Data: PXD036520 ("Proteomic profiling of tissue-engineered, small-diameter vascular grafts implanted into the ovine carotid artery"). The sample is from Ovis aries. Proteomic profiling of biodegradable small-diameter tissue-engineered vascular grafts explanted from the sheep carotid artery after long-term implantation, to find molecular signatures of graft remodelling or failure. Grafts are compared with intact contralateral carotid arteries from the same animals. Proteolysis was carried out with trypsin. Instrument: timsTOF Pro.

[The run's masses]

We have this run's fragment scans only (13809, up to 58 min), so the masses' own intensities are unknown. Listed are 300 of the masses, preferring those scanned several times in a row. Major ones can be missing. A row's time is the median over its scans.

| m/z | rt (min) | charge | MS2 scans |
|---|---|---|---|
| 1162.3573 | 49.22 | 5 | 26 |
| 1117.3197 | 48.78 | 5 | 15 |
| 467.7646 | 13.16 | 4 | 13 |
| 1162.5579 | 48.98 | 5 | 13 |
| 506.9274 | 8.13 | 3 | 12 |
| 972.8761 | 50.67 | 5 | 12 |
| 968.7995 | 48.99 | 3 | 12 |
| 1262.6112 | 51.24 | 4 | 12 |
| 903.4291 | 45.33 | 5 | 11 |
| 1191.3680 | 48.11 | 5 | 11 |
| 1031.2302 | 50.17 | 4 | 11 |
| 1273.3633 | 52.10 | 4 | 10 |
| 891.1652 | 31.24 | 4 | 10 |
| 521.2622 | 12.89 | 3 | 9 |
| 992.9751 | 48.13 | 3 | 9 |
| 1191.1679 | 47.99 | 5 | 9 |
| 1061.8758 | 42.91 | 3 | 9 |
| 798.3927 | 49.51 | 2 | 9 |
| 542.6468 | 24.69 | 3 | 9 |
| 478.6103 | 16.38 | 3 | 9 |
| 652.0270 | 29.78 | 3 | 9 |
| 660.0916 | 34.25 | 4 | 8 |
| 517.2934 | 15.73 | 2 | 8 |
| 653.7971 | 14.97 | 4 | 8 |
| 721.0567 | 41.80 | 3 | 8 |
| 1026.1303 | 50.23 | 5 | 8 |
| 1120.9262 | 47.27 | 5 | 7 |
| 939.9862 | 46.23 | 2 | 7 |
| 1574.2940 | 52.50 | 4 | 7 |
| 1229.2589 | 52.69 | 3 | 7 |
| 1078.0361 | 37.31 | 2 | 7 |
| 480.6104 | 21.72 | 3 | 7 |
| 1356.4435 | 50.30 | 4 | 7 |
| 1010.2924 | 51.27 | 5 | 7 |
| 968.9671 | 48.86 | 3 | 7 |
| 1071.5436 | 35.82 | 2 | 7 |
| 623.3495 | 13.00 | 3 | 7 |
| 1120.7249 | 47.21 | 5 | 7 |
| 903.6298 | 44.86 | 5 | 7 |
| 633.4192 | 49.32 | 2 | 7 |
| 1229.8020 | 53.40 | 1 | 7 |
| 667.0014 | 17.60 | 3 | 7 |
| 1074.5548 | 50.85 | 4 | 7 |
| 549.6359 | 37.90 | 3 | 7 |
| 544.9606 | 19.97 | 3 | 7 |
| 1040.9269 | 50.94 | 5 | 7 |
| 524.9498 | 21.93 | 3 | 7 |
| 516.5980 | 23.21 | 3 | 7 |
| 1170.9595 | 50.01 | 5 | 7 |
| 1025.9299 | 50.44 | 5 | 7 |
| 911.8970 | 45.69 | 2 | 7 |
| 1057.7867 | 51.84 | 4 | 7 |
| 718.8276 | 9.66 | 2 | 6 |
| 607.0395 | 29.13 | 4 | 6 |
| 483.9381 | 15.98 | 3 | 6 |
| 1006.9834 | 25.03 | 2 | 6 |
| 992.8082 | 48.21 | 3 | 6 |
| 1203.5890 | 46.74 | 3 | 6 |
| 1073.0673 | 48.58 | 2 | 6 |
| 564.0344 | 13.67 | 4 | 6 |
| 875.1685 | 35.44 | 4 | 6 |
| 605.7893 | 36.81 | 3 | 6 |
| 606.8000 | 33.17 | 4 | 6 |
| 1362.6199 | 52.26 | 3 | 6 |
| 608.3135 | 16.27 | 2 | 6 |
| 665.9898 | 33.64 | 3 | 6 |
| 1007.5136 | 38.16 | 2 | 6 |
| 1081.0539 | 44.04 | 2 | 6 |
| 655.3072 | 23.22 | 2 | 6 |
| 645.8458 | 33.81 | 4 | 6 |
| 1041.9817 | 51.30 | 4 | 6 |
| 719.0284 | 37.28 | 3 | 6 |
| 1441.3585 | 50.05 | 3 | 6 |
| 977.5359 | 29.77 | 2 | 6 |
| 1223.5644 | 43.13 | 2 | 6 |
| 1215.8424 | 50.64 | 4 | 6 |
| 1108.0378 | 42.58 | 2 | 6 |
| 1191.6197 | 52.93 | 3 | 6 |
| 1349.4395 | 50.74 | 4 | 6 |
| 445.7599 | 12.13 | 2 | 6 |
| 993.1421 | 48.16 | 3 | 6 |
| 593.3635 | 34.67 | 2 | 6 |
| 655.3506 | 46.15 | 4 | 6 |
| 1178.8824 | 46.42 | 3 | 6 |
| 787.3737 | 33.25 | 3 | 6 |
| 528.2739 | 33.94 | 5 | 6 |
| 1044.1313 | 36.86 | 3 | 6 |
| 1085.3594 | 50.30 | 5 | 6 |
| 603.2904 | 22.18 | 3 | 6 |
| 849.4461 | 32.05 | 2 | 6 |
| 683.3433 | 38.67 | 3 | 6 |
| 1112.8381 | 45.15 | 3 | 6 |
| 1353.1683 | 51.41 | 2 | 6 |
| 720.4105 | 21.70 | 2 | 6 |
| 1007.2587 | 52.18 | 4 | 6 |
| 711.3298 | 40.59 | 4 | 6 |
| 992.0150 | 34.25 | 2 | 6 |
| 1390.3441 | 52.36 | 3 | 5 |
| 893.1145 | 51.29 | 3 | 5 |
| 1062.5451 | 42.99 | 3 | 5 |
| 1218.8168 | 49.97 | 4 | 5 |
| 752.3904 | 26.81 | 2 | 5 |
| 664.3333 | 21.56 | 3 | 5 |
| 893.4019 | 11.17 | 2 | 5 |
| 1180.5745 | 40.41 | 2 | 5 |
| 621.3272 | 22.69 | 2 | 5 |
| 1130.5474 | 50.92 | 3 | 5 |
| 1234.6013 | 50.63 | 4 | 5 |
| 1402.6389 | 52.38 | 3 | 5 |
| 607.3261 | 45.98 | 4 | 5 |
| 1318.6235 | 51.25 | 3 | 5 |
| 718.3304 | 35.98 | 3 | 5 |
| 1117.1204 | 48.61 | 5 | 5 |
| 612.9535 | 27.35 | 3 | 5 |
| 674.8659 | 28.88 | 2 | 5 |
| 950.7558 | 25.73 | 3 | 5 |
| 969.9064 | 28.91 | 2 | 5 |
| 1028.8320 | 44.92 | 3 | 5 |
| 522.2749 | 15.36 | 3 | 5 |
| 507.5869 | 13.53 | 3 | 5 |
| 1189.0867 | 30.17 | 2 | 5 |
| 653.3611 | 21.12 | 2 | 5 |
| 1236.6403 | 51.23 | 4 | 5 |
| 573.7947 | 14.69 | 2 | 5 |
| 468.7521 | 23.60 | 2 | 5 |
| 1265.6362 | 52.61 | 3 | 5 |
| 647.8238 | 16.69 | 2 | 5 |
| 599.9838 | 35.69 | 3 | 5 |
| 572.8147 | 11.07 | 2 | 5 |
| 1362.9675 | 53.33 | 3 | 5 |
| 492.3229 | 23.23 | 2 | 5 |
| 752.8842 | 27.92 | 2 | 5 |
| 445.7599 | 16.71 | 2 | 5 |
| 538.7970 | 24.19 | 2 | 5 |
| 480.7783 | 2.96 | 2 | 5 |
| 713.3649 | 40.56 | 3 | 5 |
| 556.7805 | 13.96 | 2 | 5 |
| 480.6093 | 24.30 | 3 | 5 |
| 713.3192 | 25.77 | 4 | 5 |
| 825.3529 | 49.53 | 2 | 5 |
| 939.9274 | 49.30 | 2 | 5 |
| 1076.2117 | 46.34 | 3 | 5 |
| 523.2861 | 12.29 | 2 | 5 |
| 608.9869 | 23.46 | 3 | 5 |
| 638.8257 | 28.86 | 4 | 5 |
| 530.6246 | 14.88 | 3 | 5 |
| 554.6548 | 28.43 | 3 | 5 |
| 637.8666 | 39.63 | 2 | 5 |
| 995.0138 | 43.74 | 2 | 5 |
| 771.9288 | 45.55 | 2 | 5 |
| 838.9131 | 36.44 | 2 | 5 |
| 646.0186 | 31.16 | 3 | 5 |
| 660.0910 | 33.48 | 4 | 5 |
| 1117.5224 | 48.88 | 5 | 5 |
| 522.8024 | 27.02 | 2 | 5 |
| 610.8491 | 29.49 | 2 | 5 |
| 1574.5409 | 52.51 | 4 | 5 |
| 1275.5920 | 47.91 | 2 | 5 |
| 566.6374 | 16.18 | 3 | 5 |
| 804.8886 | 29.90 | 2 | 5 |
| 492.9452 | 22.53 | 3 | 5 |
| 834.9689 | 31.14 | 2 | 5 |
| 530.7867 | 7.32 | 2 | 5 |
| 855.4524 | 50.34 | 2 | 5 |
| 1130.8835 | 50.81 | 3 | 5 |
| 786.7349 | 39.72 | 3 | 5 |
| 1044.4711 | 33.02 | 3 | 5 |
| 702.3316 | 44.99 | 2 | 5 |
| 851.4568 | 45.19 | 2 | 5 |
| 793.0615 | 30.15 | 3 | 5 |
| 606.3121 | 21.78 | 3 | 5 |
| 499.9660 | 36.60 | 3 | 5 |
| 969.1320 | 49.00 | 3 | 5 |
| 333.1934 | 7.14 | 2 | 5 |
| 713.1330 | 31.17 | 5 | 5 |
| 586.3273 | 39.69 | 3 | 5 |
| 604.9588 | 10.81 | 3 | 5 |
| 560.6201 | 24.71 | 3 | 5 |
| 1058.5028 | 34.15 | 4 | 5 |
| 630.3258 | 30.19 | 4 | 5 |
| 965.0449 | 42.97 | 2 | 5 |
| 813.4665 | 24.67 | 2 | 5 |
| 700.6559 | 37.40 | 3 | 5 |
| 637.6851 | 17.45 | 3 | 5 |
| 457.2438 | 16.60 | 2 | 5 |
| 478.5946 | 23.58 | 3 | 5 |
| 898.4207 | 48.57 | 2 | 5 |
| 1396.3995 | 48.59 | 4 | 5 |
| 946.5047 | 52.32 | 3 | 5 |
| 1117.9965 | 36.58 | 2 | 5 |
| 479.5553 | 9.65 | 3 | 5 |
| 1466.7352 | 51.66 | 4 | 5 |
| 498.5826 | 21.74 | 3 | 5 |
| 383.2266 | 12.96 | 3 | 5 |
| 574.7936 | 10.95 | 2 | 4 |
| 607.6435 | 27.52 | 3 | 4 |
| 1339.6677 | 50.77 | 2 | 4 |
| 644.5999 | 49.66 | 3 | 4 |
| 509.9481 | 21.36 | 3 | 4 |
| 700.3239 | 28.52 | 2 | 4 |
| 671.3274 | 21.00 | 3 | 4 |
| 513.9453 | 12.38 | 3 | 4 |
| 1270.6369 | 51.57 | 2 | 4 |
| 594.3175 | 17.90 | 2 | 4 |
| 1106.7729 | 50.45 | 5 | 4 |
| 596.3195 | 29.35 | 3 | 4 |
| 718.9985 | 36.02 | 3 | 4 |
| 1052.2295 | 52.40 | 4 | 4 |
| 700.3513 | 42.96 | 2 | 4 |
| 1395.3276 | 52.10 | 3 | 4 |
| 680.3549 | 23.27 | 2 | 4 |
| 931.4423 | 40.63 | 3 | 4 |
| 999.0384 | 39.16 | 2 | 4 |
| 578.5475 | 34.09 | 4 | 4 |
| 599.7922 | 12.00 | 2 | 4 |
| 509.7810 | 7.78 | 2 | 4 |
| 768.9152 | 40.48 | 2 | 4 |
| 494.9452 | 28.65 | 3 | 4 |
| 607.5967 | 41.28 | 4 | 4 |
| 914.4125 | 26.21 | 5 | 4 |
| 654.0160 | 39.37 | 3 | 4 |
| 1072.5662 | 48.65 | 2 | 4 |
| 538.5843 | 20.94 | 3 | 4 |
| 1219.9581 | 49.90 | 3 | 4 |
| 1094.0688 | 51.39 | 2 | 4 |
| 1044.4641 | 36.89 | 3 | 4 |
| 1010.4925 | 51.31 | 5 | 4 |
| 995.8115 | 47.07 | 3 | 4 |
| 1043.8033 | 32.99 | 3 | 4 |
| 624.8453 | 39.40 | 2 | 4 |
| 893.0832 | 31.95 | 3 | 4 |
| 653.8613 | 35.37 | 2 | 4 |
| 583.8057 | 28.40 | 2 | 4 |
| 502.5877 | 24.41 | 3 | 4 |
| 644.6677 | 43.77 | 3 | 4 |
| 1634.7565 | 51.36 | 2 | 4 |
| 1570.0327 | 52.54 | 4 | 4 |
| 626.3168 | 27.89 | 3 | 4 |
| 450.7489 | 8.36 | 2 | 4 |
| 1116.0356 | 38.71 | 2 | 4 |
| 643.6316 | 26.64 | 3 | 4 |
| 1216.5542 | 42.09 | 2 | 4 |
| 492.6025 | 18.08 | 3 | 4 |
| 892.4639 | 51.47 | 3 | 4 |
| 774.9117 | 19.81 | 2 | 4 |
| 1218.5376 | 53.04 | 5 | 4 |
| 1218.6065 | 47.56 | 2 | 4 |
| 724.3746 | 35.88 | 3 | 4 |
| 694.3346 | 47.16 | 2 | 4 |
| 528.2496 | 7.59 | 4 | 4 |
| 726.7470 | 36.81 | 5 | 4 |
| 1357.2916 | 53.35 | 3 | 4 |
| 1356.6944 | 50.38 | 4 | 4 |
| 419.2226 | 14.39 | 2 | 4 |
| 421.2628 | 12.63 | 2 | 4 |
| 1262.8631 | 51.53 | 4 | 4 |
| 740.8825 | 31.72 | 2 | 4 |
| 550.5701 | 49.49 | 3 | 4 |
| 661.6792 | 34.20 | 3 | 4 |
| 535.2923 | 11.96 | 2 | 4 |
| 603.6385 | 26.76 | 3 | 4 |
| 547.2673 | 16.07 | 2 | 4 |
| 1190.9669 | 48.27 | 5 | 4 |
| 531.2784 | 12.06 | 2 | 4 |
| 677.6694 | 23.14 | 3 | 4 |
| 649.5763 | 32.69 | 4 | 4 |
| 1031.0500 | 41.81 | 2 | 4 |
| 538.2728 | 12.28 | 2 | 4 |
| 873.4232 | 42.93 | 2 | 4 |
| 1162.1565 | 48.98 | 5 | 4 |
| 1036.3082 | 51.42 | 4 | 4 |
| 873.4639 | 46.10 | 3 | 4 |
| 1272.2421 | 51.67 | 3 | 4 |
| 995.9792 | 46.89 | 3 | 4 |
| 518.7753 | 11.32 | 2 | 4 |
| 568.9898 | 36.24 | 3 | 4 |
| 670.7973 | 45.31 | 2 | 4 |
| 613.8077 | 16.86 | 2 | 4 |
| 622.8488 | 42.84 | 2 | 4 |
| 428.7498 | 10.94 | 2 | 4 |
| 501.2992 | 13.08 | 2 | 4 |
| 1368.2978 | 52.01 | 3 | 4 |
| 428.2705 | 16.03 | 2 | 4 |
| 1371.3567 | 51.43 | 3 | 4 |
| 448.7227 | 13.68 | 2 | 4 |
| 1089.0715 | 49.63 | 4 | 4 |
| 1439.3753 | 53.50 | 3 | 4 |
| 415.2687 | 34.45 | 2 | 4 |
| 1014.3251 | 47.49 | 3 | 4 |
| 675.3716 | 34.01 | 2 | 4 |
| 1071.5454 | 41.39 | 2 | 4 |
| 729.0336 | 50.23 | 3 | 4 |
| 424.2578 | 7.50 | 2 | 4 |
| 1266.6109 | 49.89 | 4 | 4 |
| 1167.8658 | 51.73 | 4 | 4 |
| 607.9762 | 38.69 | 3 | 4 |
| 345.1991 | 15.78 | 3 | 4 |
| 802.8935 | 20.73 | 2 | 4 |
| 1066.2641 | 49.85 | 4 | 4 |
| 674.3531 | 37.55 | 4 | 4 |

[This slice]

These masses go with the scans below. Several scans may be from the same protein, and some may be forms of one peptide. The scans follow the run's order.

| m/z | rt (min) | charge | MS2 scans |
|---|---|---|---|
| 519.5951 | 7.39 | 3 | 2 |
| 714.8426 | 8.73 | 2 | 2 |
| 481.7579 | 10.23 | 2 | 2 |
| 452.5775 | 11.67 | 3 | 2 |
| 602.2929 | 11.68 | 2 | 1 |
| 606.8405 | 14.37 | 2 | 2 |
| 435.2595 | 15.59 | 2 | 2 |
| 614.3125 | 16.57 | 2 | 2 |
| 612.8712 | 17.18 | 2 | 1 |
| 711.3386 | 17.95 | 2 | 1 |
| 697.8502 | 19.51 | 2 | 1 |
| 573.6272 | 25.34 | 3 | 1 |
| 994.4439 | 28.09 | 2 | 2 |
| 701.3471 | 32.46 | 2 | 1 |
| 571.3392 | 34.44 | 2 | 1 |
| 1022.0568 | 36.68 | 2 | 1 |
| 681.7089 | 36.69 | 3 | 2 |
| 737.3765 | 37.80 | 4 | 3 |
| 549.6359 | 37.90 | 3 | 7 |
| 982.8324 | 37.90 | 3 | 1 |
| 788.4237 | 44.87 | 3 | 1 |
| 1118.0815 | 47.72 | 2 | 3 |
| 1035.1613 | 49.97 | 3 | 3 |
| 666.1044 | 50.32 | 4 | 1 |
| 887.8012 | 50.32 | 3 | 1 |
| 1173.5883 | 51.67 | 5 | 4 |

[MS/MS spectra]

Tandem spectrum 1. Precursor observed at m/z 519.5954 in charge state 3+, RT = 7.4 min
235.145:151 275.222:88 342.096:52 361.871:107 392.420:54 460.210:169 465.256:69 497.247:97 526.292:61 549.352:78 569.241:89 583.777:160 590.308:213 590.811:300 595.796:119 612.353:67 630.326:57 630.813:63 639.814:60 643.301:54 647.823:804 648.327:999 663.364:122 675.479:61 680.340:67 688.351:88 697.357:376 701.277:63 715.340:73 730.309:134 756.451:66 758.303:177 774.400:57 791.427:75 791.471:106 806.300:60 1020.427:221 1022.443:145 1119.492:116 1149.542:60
Ion assignments: 590.308 y9^2, 647.823 y10^2 +D, 697.357 y11^2 +V, 1020.427 b8, 791.427 y6-NH3, 688.351 y11-H2O^2, 235.145 a2, 590.811 y9^2+i, 648.327 y10^2+i
Peptide call: YVDENQDRYVKK, strong, 90%
Protein: Cytosolic non-specific dipeptidase (JEQ12_011836, A0A835ZNK0)

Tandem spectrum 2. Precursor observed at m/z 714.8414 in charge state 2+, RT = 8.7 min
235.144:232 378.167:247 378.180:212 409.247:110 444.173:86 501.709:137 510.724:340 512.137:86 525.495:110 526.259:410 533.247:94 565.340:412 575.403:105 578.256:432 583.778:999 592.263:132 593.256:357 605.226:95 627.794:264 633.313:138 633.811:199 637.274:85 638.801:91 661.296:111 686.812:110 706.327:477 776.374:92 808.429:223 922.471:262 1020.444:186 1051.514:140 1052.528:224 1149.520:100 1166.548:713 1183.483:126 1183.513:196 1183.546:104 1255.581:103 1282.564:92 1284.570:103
Compared with scan 1, the neutral mass is about 128.10 Da lighter. Recurring here: that scan's b8. Moved by the same mass, divided by the ion's charge: that scan's y9^2 to 526.259 (y8^2 here), y10^2 to 583.778 (y9^2 here), y11^2 to 633.313 (y10^2 here).
Ion assignments: 409.247 y3 +YVK, 565.340 y4 +R, 808.429 y6 +QD, 922.471 y7 +N, 1051.514 y8 +E, 526.259 y8^2, 1166.548 y9 +D, 583.778 y9^2, 633.313 y10^2 +V, 378.167 b3 +YVD, 1020.444 b8, 510.724 b8^2, 1183.513 b9 +Y, 592.263 b9^2, 1282.564 b10 +V, 1149.520 y9-NH3, 501.709 b8-H2O^2, 235.144 a2, 706.327 parent-NH3^2, 633.811 y10^2+i
Peptide call: YVDENQDRYVK, very strong, 99%
Protein: Cytosolic non-specific dipeptidase (JEQ12_011836, A0A835ZNK0)

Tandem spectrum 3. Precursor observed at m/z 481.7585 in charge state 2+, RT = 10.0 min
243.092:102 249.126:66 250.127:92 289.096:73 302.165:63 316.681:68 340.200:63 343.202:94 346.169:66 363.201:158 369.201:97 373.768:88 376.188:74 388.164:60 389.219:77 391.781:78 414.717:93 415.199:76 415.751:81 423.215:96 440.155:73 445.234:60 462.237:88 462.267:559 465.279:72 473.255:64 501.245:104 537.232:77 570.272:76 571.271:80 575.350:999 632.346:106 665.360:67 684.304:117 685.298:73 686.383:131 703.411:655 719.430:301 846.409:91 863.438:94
Ion assignments: 363.201 y3 +STR, 462.267 y4 +V, 575.350 y5 +I, 703.411 y6 +Q, 863.438 y7 +C[Carbamidomethyl], 388.164 b3 +VC[Carbamidomethyl]Q, 501.245 b4 +I, 346.169 y3-NH3, 445.234 y4-NH3, 686.383 y6-NH3, 343.202 y6-H2O^2, 846.409 y7-NH3, 423.215 y7-H2O^2, 473.255 a4, 289.096 internal-C[Carbamidomethyl]Q
Peptide call: VC[Carbamidomethyl]QIVSTR, very strong, 99%
Protein: a variant or close relative of Hexokinase 1 (HK1, A0AC11DNU0)

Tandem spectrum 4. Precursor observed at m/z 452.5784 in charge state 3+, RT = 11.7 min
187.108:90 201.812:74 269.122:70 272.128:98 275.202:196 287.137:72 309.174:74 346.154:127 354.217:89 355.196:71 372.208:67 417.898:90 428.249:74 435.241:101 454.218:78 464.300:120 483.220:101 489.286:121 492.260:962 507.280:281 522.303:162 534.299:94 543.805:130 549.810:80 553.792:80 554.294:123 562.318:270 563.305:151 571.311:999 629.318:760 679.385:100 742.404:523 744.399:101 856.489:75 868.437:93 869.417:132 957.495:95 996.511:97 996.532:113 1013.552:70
Ion assignments: 435.241 y3 +C[Carbamidomethyl]KK, 492.260 y4 +G, 629.318 y5 +H, 742.404 y6 +L, 428.249 y7^2 +L, 1013.552 y9 +GT, 507.280 y9^2, 571.311 y11^2 +GA, 272.128 b3 +DVG, 996.532 y9-NH3, 483.220 b6-H2O, 187.108 a2, 287.137 internal-GAGT, 346.154 internal-GC[Carbamidomethyl]K
Peptide call: DVGAGTLLHGC[Carbamidomethyl]KK, very strong, 99%
Protein: Cytosolic non-specific dipeptidase (JEQ12_011836, A0A835ZNK0)

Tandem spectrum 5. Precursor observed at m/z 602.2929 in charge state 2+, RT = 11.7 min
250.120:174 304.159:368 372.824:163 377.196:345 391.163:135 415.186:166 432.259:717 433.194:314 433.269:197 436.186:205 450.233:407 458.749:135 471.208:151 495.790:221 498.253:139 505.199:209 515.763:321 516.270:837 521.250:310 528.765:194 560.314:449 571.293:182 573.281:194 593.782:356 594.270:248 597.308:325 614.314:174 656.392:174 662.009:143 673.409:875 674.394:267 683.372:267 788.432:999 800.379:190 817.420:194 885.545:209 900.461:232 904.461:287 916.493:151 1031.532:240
Ion assignments: 304.159 y2 +ER, 432.259 y3 +K, 560.314 y4 +Q, 673.409 y5 +L, 788.432 y6 +D, 916.493 y7 +Q, 458.749 y7^2, 515.763 y8^2 +N, 450.233 y7-NH3^2, 593.782 parent-NH3^2
Peptide call: [Acetyl]-MNQDLQKER, very strong, 99%
Protein: Acyl-coenzyme A oxidase (JEQ12_002458, A0A6P3YP71)

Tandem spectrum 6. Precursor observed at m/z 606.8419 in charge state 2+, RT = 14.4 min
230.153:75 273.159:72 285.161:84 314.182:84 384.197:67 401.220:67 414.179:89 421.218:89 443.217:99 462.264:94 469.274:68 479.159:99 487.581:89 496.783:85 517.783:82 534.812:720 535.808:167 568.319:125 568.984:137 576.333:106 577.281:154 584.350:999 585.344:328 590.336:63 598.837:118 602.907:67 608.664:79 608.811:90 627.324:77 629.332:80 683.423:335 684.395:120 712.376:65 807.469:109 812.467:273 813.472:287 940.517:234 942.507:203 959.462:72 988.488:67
Ion assignments: 584.350 y5, 683.423 y6 +V, 812.467 y7 +E, 940.517 y8 +Q, 534.812 y9^2 +K, 273.159 b2 +[Carbamyl]-TK, 401.220 b3 +Q, 629.332 b5 +EV, 813.472 y7+i
Peptide call: [Carbamyl]-TKQEVPVNVR, moderate, 80% or TK[Carbamyl]QEVPVNVR, very weak, 5% or something else, very weak, 15%
The peaks do not settle the modification site.
Protein: Cytosolic non-specific dipeptidase (JEQ12_011836, A0A835ZNK0)

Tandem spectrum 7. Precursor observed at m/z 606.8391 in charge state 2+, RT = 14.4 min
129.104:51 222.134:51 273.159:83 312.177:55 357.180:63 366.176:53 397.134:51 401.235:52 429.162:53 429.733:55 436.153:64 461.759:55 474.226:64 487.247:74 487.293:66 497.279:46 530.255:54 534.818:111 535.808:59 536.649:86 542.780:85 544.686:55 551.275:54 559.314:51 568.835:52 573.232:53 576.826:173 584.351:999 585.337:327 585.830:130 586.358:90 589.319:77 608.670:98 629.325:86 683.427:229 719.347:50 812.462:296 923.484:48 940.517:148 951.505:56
Ion assignments: 487.293 y4, 584.351 y5 +P, 683.427 y6 +V, 812.462 y7 +E, 940.517 y8 +Q, 534.818 y9^2 +K, 273.159 b2 +[Carbamyl]-TK, 530.255 b4 +QE, 629.325 b5 +V, 923.484 y8-NH3, 461.759 y8-H2O^2
Peptide call: [Carbamyl]-TKQEVPVNVR, weak, 60% or TK[Carbamyl]QEVPVNVR, very weak, 25% or something else, very weak, 15%
The peaks do not settle the modification site.
Protein: Cytosolic non-specific dipeptidase (JEQ12_011836, A0A835ZNK0)

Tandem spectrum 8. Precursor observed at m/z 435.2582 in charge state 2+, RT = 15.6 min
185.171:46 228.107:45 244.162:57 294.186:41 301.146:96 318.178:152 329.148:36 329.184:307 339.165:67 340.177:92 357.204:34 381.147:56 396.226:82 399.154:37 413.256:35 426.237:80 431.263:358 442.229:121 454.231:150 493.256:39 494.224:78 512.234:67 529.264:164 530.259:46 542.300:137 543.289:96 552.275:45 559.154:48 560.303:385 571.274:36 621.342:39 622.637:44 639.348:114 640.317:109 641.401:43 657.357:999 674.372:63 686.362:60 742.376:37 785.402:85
Ion assignments: 318.178 y3 +NGK, 431.263 y4 +L, 560.303 y5 +E, 657.357 y6 +P, 329.184 y6^2, 542.300 y5-H2O, 639.348 y6-H2O, 454.231 internal-PELN
Peptide call: VIPELNGK, very strong, 99%
Protein: Glyceraldehyde-3-phosphate dehydrogenase (GAPDH, Q28554)

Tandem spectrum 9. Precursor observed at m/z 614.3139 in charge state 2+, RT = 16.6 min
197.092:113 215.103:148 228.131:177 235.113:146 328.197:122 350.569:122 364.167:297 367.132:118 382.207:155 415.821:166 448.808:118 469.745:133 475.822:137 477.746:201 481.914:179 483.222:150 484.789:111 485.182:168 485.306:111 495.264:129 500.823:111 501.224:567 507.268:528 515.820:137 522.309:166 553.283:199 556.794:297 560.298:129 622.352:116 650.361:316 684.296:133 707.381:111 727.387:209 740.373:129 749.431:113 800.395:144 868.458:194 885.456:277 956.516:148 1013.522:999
Relative to scan 4, this peptide measures about 128.10 Da lighter. Shifted by that mass, divided by the ion's charge: that scan's y4 to 364.167 (y3 here), y9 to 885.456 (y8 here), y11^2 to 507.268 (y10^2 here).
Ion assignments: 364.167 y3 +GC[Carbamidomethyl]K, 885.456 y8, 956.516 y9 +A, 1013.522 y10 +G, 507.268 y10^2, 556.794 y11^2 +V, 215.103 b2 +DV, 501.224 b6, 727.387 b8 +LL, 469.745 y9-H2O^2, 197.092 b2-H2O, 483.222 b6-H2O
Peptide call: DVGAGTLLHGC[Carbamidomethyl]K, very strong, 99%
Protein: Cytosolic non-specific dipeptidase (JEQ12_011836, A0A835ZNK0)

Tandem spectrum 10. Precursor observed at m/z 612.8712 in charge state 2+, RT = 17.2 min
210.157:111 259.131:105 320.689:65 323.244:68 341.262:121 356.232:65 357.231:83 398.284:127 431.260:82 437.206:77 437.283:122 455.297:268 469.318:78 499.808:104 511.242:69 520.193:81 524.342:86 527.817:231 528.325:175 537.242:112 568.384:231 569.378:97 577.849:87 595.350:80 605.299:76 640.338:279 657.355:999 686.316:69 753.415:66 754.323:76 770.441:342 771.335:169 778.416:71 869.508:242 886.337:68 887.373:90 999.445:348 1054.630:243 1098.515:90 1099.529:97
Ion assignments: 431.260 y4, 657.355 y6 +PE, 770.441 y7 +I, 869.508 y8 +V, 1054.630 y10 +GK, 527.817 y10^2, 356.232 b4, 455.297 b5 +V, 568.384 b6 +I, 640.338 y6-NH3, 753.415 y7-NH3, 437.283 b5-H2O
Peptide call: AVGKVIPELNGK, strong, 90%
Protein: Glyceraldehyde-3-phosphate dehydrogenase (GAPDH, Q28554)

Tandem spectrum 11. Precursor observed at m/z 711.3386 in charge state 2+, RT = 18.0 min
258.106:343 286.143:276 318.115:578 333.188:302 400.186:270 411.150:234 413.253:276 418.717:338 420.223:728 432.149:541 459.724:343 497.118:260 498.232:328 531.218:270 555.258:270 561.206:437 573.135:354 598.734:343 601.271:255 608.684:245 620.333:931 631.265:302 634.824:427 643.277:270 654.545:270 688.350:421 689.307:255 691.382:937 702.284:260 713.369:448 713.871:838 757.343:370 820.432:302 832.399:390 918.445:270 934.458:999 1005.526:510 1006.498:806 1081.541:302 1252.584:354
Ion assignments: 333.188 y3 +SAR, 420.223 y4 +S, 620.333 y6 +SL, 691.382 y7 +A, 820.432 y8 +E, 934.458 y9 +N, 286.143 b3 +AVD, 318.115 internal-DMA
Peptide call: AVDMANEASLSSAR, very strong, 99%
Protein: Abhydrolase domain containing 11 (ABHD11, A0AC11C9R9)

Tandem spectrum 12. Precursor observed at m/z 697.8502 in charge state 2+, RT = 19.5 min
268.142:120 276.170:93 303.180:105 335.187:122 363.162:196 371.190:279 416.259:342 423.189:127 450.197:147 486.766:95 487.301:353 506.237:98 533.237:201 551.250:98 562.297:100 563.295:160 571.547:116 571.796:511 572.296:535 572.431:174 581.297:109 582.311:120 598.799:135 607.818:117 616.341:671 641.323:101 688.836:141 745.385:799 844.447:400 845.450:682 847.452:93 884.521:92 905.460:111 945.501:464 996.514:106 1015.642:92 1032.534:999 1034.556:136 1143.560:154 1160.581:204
Ion assignments: 303.180 y2 +QR, 416.259 y3 +L, 487.301 y4 +A, 616.341 y5 +E, 745.385 y6 +E, 844.447 y7 +V, 945.501 y8 +T, 1032.534 y9 +S, 1160.581 y10 +Q, 363.162 b3 +YAQ, 450.197 b4 +S, 551.250 b5 +T, 1143.560 y10-NH3, 571.796 y10-H2O^2, 572.296 y10-NH3^2, 533.237 b5-H2O, 688.836 parent-H2O^2
Peptide call: YAQSTVEEALQR, very strong, 99%
Protein: von Willebrand factor A domain containing 5A (VWA5A, A0AC11DPM3)

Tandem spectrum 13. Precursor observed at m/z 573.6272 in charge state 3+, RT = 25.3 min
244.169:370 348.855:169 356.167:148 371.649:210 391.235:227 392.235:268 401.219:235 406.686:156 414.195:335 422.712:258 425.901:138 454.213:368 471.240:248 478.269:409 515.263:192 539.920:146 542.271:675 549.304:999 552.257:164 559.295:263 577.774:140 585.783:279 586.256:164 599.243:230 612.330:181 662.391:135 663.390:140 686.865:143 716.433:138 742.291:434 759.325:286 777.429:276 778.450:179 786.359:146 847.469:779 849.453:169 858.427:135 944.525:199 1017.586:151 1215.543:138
Ion assignments: 244.169 y2 +PK, 391.235 y3 +F, 478.269 y4 +S, 549.304 y5 +A, 662.391 y6 +L, 847.469 y8 +AN, 1017.586 y10 +GI, 471.240 b4, 542.271 b5 +A, 759.325 b7 +C[Carbamidomethyl]G, 585.783 b11^2, 454.213 b4-NH3, 742.291 b7-NH3, 371.649 b7-NH3^2
Peptide call: NKNNAC[Carbamidomethyl]GIANLASFPK, very strong, 99%
Protein: Cathepsin K (CTSK, A0AC11BD06)

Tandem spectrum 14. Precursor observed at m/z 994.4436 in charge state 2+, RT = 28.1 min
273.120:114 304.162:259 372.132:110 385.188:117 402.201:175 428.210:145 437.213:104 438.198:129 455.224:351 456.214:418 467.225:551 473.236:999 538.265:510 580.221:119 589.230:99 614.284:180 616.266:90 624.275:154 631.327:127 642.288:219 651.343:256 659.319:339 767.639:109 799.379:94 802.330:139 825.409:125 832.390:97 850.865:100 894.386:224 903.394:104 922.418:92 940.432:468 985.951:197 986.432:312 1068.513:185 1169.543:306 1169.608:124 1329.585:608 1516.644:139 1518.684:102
Ion assignments: 304.162 y2 +ER, 467.225 y3 +Y, 538.265 y4 +A, 651.343 y5 +L, 825.409 y7 +SS, 940.432 y8 +D, 1068.513 y9 +Q, 1169.543 y10 +T, 1329.585 y11 +C[Carbamidomethyl], 850.865 y14^2 +NAW, 894.386 y15^2 +S, 402.201 b4, 473.236 b5 +A, 659.319 b6 +W, 922.418 y8-H2O, 455.224 b5-H2O, 456.214 b5-NH3, 642.288 b6-NH3, 802.330 b7-NH3, 273.120 internal-SNA
Peptide call: SLSNAWC[Carbamidomethyl]TQDSSLAYER, very strong, 99%
Protein: Bcl-2-like protein 15 (JEQ12_000694, A0A6P3DYR4)

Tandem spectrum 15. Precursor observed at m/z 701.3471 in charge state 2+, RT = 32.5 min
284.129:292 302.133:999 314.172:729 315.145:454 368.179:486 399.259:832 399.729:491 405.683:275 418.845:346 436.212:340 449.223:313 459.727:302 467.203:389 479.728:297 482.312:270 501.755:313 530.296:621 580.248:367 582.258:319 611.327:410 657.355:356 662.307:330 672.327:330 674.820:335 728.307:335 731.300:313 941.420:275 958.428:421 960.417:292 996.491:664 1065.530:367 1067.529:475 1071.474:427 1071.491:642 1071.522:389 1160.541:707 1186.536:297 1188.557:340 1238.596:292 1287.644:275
Ion assignments: none
Peptide call: no confident match

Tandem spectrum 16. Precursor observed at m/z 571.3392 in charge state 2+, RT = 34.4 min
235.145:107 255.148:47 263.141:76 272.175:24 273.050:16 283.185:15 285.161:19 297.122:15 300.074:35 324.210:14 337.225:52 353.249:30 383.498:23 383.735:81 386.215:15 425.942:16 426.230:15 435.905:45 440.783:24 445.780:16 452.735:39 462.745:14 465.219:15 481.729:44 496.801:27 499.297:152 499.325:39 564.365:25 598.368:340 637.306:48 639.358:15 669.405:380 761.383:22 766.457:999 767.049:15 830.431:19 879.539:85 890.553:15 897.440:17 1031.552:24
Ion assignments: 272.175 y2 +PR, 386.215 y3 +N, 499.297 y4 +L, 598.368 y5 +V, 669.405 y6 +A, 766.457 y7 +P, 383.735 y7^2, 879.539 y8 +L, 263.141 b2 +YV, 255.148 y2-NH3, 235.145 a2
Peptide call: YVLPAVLNPR, very strong, 99%
Protein: von Willebrand factor A domain containing 5A (VWA5A, A0AC11DPM3)

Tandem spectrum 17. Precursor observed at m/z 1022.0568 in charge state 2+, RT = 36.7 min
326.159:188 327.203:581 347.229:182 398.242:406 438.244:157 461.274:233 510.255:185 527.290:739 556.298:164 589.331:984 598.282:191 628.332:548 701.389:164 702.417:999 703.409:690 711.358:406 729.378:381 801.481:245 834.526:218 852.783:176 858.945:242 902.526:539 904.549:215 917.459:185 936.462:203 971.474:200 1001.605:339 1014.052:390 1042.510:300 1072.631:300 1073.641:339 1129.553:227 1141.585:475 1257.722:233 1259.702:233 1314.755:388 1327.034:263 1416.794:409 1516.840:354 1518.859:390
Ion assignments: 347.229 y3 +TVK, 461.274 y4 +N, 589.331 y5 +Q, 702.417 y6 +L, 801.481 y7 +V, 902.526 y8 +T, 1001.605 y9 +V, 1072.631 y10 +A, 1257.722 y12 +GQ, 1314.755 y13 +G, 1516.840 y15 +TT, 858.945 y17^2 +AE, 327.203 b3 +NVI, 398.242 b4 +A, 527.290 b5 +E, 628.332 b6 +T, 729.378 b7 +T, 971.474 b10 +GGQ, 1042.510 b11 +A, 1141.585 b12 +V, 510.255 b5-NH3, 711.358 b7-H2O, 1073.641 y10+i
Peptide call: NVIAETTGGQAVTVLQNTVK, very strong, 99%
Protein: Bcl-2-like protein 15 (JEQ12_000694, A0A6P3DYR4)

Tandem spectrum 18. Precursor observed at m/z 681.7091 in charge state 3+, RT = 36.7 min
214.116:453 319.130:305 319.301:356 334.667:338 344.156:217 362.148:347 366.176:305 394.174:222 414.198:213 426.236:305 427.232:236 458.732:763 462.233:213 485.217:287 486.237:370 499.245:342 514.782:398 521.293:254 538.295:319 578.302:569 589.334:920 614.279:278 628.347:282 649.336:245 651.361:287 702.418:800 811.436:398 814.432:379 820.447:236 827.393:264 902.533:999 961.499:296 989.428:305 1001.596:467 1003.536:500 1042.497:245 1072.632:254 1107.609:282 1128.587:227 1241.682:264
The same neutral mass as scan 17, in a different charge state and at about the same time. Shared peaks include scan 17's b11, y5, y6, y8, y9 and y10.
Ion assignments: 589.334 y5, 702.418 y6 +L, 902.533 y8 +TV, 1001.596 y9 +V, 1072.632 y10 +A, 214.116 b2 +NV, 1042.497 b11, 814.432 y16-H2O^2, 344.156 internal-QNT
Peptide call: NVIAETTGGQAVTVLQNTVK, strong, 90%
Protein: Bcl-2-like protein 15 (JEQ12_000694, A0A6P3DYR4)

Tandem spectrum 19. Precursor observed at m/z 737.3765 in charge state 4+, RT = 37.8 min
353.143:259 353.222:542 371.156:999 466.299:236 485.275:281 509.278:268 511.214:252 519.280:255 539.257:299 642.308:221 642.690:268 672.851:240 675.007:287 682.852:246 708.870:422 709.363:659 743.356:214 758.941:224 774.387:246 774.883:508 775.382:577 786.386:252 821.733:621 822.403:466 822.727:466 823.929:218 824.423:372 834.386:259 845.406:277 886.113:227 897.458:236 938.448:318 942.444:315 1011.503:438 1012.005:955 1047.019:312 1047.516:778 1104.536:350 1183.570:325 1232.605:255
Ion assignments: 708.870 y12^2, 774.387 y13^2 +M, 823.929 y14^2 +V, 897.458 y15^2 +F, 1011.503 y17^2 +PM, 1047.019 y18^2 +A, 1104.536 y19^2 +D, 1183.570 y21^2 +SA, 821.733 y22^3 +P, 845.406 y23^3 +A, 466.299 b5-H2O, 371.156 internal-PSAD, 1012.005 y17^2+i
Peptide call: VIISAPSADAPMFVMGVNHEKYNNTLK, strong, 90%
Protein: Glyceraldehyde-3-phosphate dehydrogenase (GAPDH, Q28554)

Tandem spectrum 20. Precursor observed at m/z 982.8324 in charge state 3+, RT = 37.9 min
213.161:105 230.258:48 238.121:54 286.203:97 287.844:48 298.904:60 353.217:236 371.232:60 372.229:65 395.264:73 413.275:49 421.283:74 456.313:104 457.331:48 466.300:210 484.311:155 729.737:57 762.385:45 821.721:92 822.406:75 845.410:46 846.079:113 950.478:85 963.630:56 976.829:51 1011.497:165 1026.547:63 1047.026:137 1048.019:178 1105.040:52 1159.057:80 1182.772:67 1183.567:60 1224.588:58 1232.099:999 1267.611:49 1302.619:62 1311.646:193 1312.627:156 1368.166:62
The same neutral mass as scan 19, in a different charge state and at about the same time. Shared peaks include scan 19's y17^2, y18^2 and y21^2.
Ion assignments: 1011.497 y17^2, 1047.026 y18^2 +A, 1183.567 y21^2 +SAD, 1232.099 y22^2 +P, 1267.611 y23^2 +A, 213.161 b2 +VI, 413.275 b4 +IS, 484.311 b5 +A, 1302.619 y24-NH3^2, 395.264 b4-H2O, 466.300 b5-H2O, 976.829 parent-H2O^3
Peptide call: VIISAPSADAPMFVMGVNHEKYNNTLK, weak, 60% or something else, weak, 40%
Protein: Glyceraldehyde-3-phosphate dehydrogenase (GAPDH, Q28554), if the peptide is right

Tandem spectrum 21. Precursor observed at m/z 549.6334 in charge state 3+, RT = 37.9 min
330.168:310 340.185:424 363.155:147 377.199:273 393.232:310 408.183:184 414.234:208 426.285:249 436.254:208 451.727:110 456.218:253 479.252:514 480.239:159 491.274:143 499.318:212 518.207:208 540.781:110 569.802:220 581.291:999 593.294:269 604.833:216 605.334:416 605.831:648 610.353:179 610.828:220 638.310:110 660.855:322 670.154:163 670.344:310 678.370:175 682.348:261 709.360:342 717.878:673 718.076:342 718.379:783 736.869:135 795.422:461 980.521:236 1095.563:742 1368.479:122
Ion assignments: 393.232 y3 +AFR, 581.291 y5 +GM, 682.348 y6 +T, 795.422 y7 +L, 980.521 y9 +GK, 1095.563 y10 +N[Deamidated], 604.833 y11^2 +L, 717.878 y13^2 +PE, 709.360 y13-NH3^2, 414.234 internal-LN[Deamidated]GK, 718.379 y13^2+i
Peptide call: VIPELN[Deamidated]GKLTGMAFR, strong, 90%
Protein: Glyceraldehyde-3-phosphate dehydrogenase (GAPDH, Q28554)

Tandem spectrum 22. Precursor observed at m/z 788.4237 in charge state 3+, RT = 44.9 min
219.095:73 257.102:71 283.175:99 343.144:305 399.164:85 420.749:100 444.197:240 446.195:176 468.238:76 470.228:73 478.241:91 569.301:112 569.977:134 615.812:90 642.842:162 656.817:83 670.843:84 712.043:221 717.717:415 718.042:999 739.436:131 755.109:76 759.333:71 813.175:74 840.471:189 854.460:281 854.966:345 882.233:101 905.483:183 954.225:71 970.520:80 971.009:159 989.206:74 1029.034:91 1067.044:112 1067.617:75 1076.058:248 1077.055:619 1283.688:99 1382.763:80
Ion assignments: 739.436 y6, 840.471 y7 +T, 420.749 y7^2, 1067.617 y9 +QV, 1283.688 y11 +SE, 1382.763 y12 +V, 854.460 y15^2 +PEV, 970.520 y17^2 +MT, 1076.058 y19^2 +PN, 1067.044 y19-H2O^2, 343.144 internal-PNM, 854.966 y15^2+i
Peptide call: LVPNMTPEVVSEQVTSYLTKK, strong, 90%
Protein: Cytosolic non-specific dipeptidase (JEQ12_011836, A0A835ZNK0)

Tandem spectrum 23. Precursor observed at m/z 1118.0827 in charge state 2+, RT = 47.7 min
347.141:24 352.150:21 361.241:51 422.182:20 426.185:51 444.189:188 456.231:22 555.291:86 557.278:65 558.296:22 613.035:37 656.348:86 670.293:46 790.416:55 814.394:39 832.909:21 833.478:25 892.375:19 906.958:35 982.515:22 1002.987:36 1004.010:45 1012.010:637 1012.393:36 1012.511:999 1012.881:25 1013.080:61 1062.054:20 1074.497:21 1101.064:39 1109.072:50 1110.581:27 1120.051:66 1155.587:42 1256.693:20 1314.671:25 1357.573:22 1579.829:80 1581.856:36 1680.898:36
Compared with scan 22, this peptide measures about 128.10 Da lighter. Moved by the same mass, divided by the ion's charge: scan 22's y11 to 1155.587 (y10 here), y15^2 to 790.416 (y14^2 here), y19^2 to 1012.010 (y18^2 here).
Ion assignments: 361.241 y3 +LTK, 1155.587 y10, 1579.829 y14, 790.416 y14^2, 1680.898 y15 +T, 1012.010 y18^2 +PNM, 555.291 b5, 656.348 b6 +T, 1002.987 y18-H2O^2, 1109.072 parent-H2O^2, 347.141 internal-NMT, 352.150 internal-TSY, 444.189 internal-PNMT, 670.293 internal-PNMTPE, 1012.511 y18^2+i
Peptide call: LVPNMTPEVVSEQVTSYLTK, strong, 90%
Protein: Cytosolic non-specific dipeptidase (JEQ12_011836, A0A835ZNK0)

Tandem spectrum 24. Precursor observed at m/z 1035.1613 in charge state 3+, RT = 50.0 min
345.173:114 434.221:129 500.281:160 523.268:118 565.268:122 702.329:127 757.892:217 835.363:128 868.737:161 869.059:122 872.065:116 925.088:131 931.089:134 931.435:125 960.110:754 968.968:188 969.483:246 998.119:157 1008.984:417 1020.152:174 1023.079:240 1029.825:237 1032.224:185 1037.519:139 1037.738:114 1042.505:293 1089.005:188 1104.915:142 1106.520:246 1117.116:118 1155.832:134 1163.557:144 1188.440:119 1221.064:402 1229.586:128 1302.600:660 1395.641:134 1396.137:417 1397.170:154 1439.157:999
Ion assignments: 434.221 y4, 565.268 y5 +M, 702.329 y6 +H, 523.268 y9^2 +LMV, 757.892 y13^2, 1106.520 y19^2, 1163.557 y20^2 +N, 1221.064 y21^2 +D, 1302.600 y22^2 +Y, 1395.641 y23^2 +W, 1439.157 y24^2 +S, 500.281 b4, 345.173 y3-H2O, 931.435 y16-NH3^2, 1396.137 y23^2+i
Peptide call: LISWYDNEFGYSNRVVDLMVHMASKE, strong, 90%
Protein: Glyceraldehyde-3-phosphate dehydrogenase (GAPDH, Q28554)

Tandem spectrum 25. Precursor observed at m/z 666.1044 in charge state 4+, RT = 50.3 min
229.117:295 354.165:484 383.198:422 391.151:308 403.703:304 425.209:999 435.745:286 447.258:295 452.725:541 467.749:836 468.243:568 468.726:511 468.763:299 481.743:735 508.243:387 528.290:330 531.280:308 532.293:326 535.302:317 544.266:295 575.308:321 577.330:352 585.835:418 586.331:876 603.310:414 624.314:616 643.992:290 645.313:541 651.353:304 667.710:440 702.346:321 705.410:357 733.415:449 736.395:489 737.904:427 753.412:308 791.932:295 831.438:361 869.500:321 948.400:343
Ion assignments: 447.258 y4, 869.500 y8, 535.302 y10^2 +TV, 585.835 y11^2 +T, 651.353 y12^2 +M, 736.395 y14^2 +GL, 508.243 b4, 645.313 b5 +H, 425.209 b7^2 +FG, 481.743 b8^2 +I, 531.280 b9^2 +V, 624.314 b11^2 +EG, 643.992 b17^3, 791.932 y15-H2O^2
Peptide call: [Carbamyl]-VIHDHFGIVEGLMTTVHAITATQK, moderate, 80% or something else, very weak, 20%
Protein: Glyceraldehyde-3-phosphate dehydrogenase (GAPDH, Q28554), if the peptide is right

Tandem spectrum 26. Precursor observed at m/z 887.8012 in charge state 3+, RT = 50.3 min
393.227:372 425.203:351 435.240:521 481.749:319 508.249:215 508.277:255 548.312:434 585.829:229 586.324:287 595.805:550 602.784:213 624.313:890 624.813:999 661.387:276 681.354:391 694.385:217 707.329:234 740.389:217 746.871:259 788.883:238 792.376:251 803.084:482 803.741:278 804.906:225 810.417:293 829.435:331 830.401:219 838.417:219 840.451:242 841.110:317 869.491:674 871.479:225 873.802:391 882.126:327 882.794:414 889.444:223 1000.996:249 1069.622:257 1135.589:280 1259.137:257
Ion assignments: 548.312 y5, 661.387 y6 +I, 869.491 y8 +HA, 435.240 y8^2, 585.829 y11^2 +TTV, 393.227 b3 +[Carbamyl]-VIH, 508.249 b4 +D, 792.376 b6 +HF, 425.203 b7^2 +G, 481.749 b8^2 +I, 595.805 b10^2 +VE, 624.313 b11^2 +G, 1000.996 b18^2, 838.417 b15-H2O^2, 882.126 parent-NH3^3, 624.813 b11^2+i
Peptide call: [Carbamyl]-VIHDHFGIVEGLMTTVHAITATQK, weak, 40% or something else, weak, 60%
Protein: Glyceraldehyde-3-phosphate dehydrogenase (GAPDH, Q28554), if the peptide is right

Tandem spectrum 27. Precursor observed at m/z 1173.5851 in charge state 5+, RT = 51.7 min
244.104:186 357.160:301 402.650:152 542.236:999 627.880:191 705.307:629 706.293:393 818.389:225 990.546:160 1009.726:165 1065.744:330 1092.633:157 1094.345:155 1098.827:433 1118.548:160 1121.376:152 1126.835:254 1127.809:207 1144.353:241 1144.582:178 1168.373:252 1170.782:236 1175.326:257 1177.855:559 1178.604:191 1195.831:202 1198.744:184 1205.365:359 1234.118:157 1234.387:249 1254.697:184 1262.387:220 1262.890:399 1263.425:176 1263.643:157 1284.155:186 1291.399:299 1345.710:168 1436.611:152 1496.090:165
Ion assignments: none
Peptide call: none found

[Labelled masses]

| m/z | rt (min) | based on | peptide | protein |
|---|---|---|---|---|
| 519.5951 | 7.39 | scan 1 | YVDENQDRYVKK | Cytosolic non-specific dipeptidase (A0A835ZNK0) |
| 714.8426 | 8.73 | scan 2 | YVDENQDRYVK | Cytosolic non-specific dipeptidase (A0A835ZNK0) |
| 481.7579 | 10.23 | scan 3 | VC[Carbamidomethyl]QIVSTR | a variant or close relative of HK1 |
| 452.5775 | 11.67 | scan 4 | DVGAGTLLHGC[Carbamidomethyl]KK | Cytosolic non-specific dipeptidase (A0A835ZNK0) |
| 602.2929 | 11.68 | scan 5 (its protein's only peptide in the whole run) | [Acetyl]-MNQDLQKER | Acyl-coenzyme A oxidase (A0A6P3YP71) (rests on one peptide) |
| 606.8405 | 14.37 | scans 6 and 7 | [Carbamyl]-TKQEVPVNVR (site uncertain) | Cytosolic non-specific dipeptidase (A0A835ZNK0) |
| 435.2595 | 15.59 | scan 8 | VIPELNGK | GAPDH |
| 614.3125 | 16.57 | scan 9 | DVGAGTLLHGC[Carbamidomethyl]K | Cytosolic non-specific dipeptidase (A0A835ZNK0) |
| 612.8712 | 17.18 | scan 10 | AVGKVIPELNGK | GAPDH |
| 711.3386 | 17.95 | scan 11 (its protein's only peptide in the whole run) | AVDMANEASLSSAR | ABHD11 (rests on one peptide) |
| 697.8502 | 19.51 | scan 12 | YAQSTVEEALQR | VWA5A |
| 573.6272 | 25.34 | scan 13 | NKNNAC[Carbamidomethyl]GIANLASFPK | CTSK |
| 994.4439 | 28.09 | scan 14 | SLSNAWC[Carbamidomethyl]TQDSSLAYER | Bcl-2-like protein 15 (A0A6P3DYR4) |
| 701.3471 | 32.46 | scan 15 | unlabelled | - |
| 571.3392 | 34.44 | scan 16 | YVLPAVLNPR | VWA5A |
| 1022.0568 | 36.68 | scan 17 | NVIAETTGGQAVTVLQNTVK | Bcl-2-like protein 15 (A0A6P3DYR4) |
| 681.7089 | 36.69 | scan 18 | NVIAETTGGQAVTVLQNTVK | Bcl-2-like protein 15 (A0A6P3DYR4) |
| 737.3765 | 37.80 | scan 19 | VIISAPSADAPMFVMGVNHEKYNNTLK | GAPDH |
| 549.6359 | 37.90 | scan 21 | VIPELN[Deamidated]GKLTGMAFR | GAPDH |
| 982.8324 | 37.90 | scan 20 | VIISAPSADAPMFVMGVNHEKYNNTLK (uncertain) | GAPDH, if the peptide is right |
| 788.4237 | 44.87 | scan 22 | LVPNMTPEVVSEQVTSYLTKK | Cytosolic non-specific dipeptidase (A0A835ZNK0) |
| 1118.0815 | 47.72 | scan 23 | LVPNMTPEVVSEQVTSYLTK | Cytosolic non-specific dipeptidase (A0A835ZNK0) |
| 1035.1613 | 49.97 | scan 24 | LISWYDNEFGYSNRVVDLMVHMASKE | GAPDH |
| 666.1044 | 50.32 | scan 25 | [Carbamyl]-VIHDHFGIVEGLMTTVHAITATQK (uncertain) | GAPDH, if the peptide is right |
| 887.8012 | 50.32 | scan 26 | [Carbamyl]-VIHDHFGIVEGLMTTVHAITATQK (only a guess) | GAPDH, if the peptide is right |
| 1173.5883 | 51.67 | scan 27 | unlabelled | - |

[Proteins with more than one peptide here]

- Scans 1, 2, 4, 6, 7, 9, 22 and 23: 7 peptides of Cytosolic non-specific dipeptidase (JEQ12_011836, A0A835ZNK0). These scans cover residues 10-21, 150-159, 290-302 and 344-364 of its 475 residues.
- Scans 8, 10, 19, 21 and 24: 5 peptides of Glyceraldehyde-3-phosphate dehydrogenase (GAPDH, Q28554). These scans cover residues 106-132, 203-221 and 297-322 of its 322 residues. Scans 20, 25 and 26 may belong here too.
- Scans 12 and 16: 2 peptides of von Willebrand factor A domain containing 5A (VWA5A, A0AC11DPM3). These scans cover residues 143-152 and 345-356 of its 783 residues.
- Scans 14, 17 and 18: 2 peptides of Bcl-2-like protein 15 (JEQ12_000694, A0A6P3DYR4). These scans cover residues 74-110 of its 163 residues.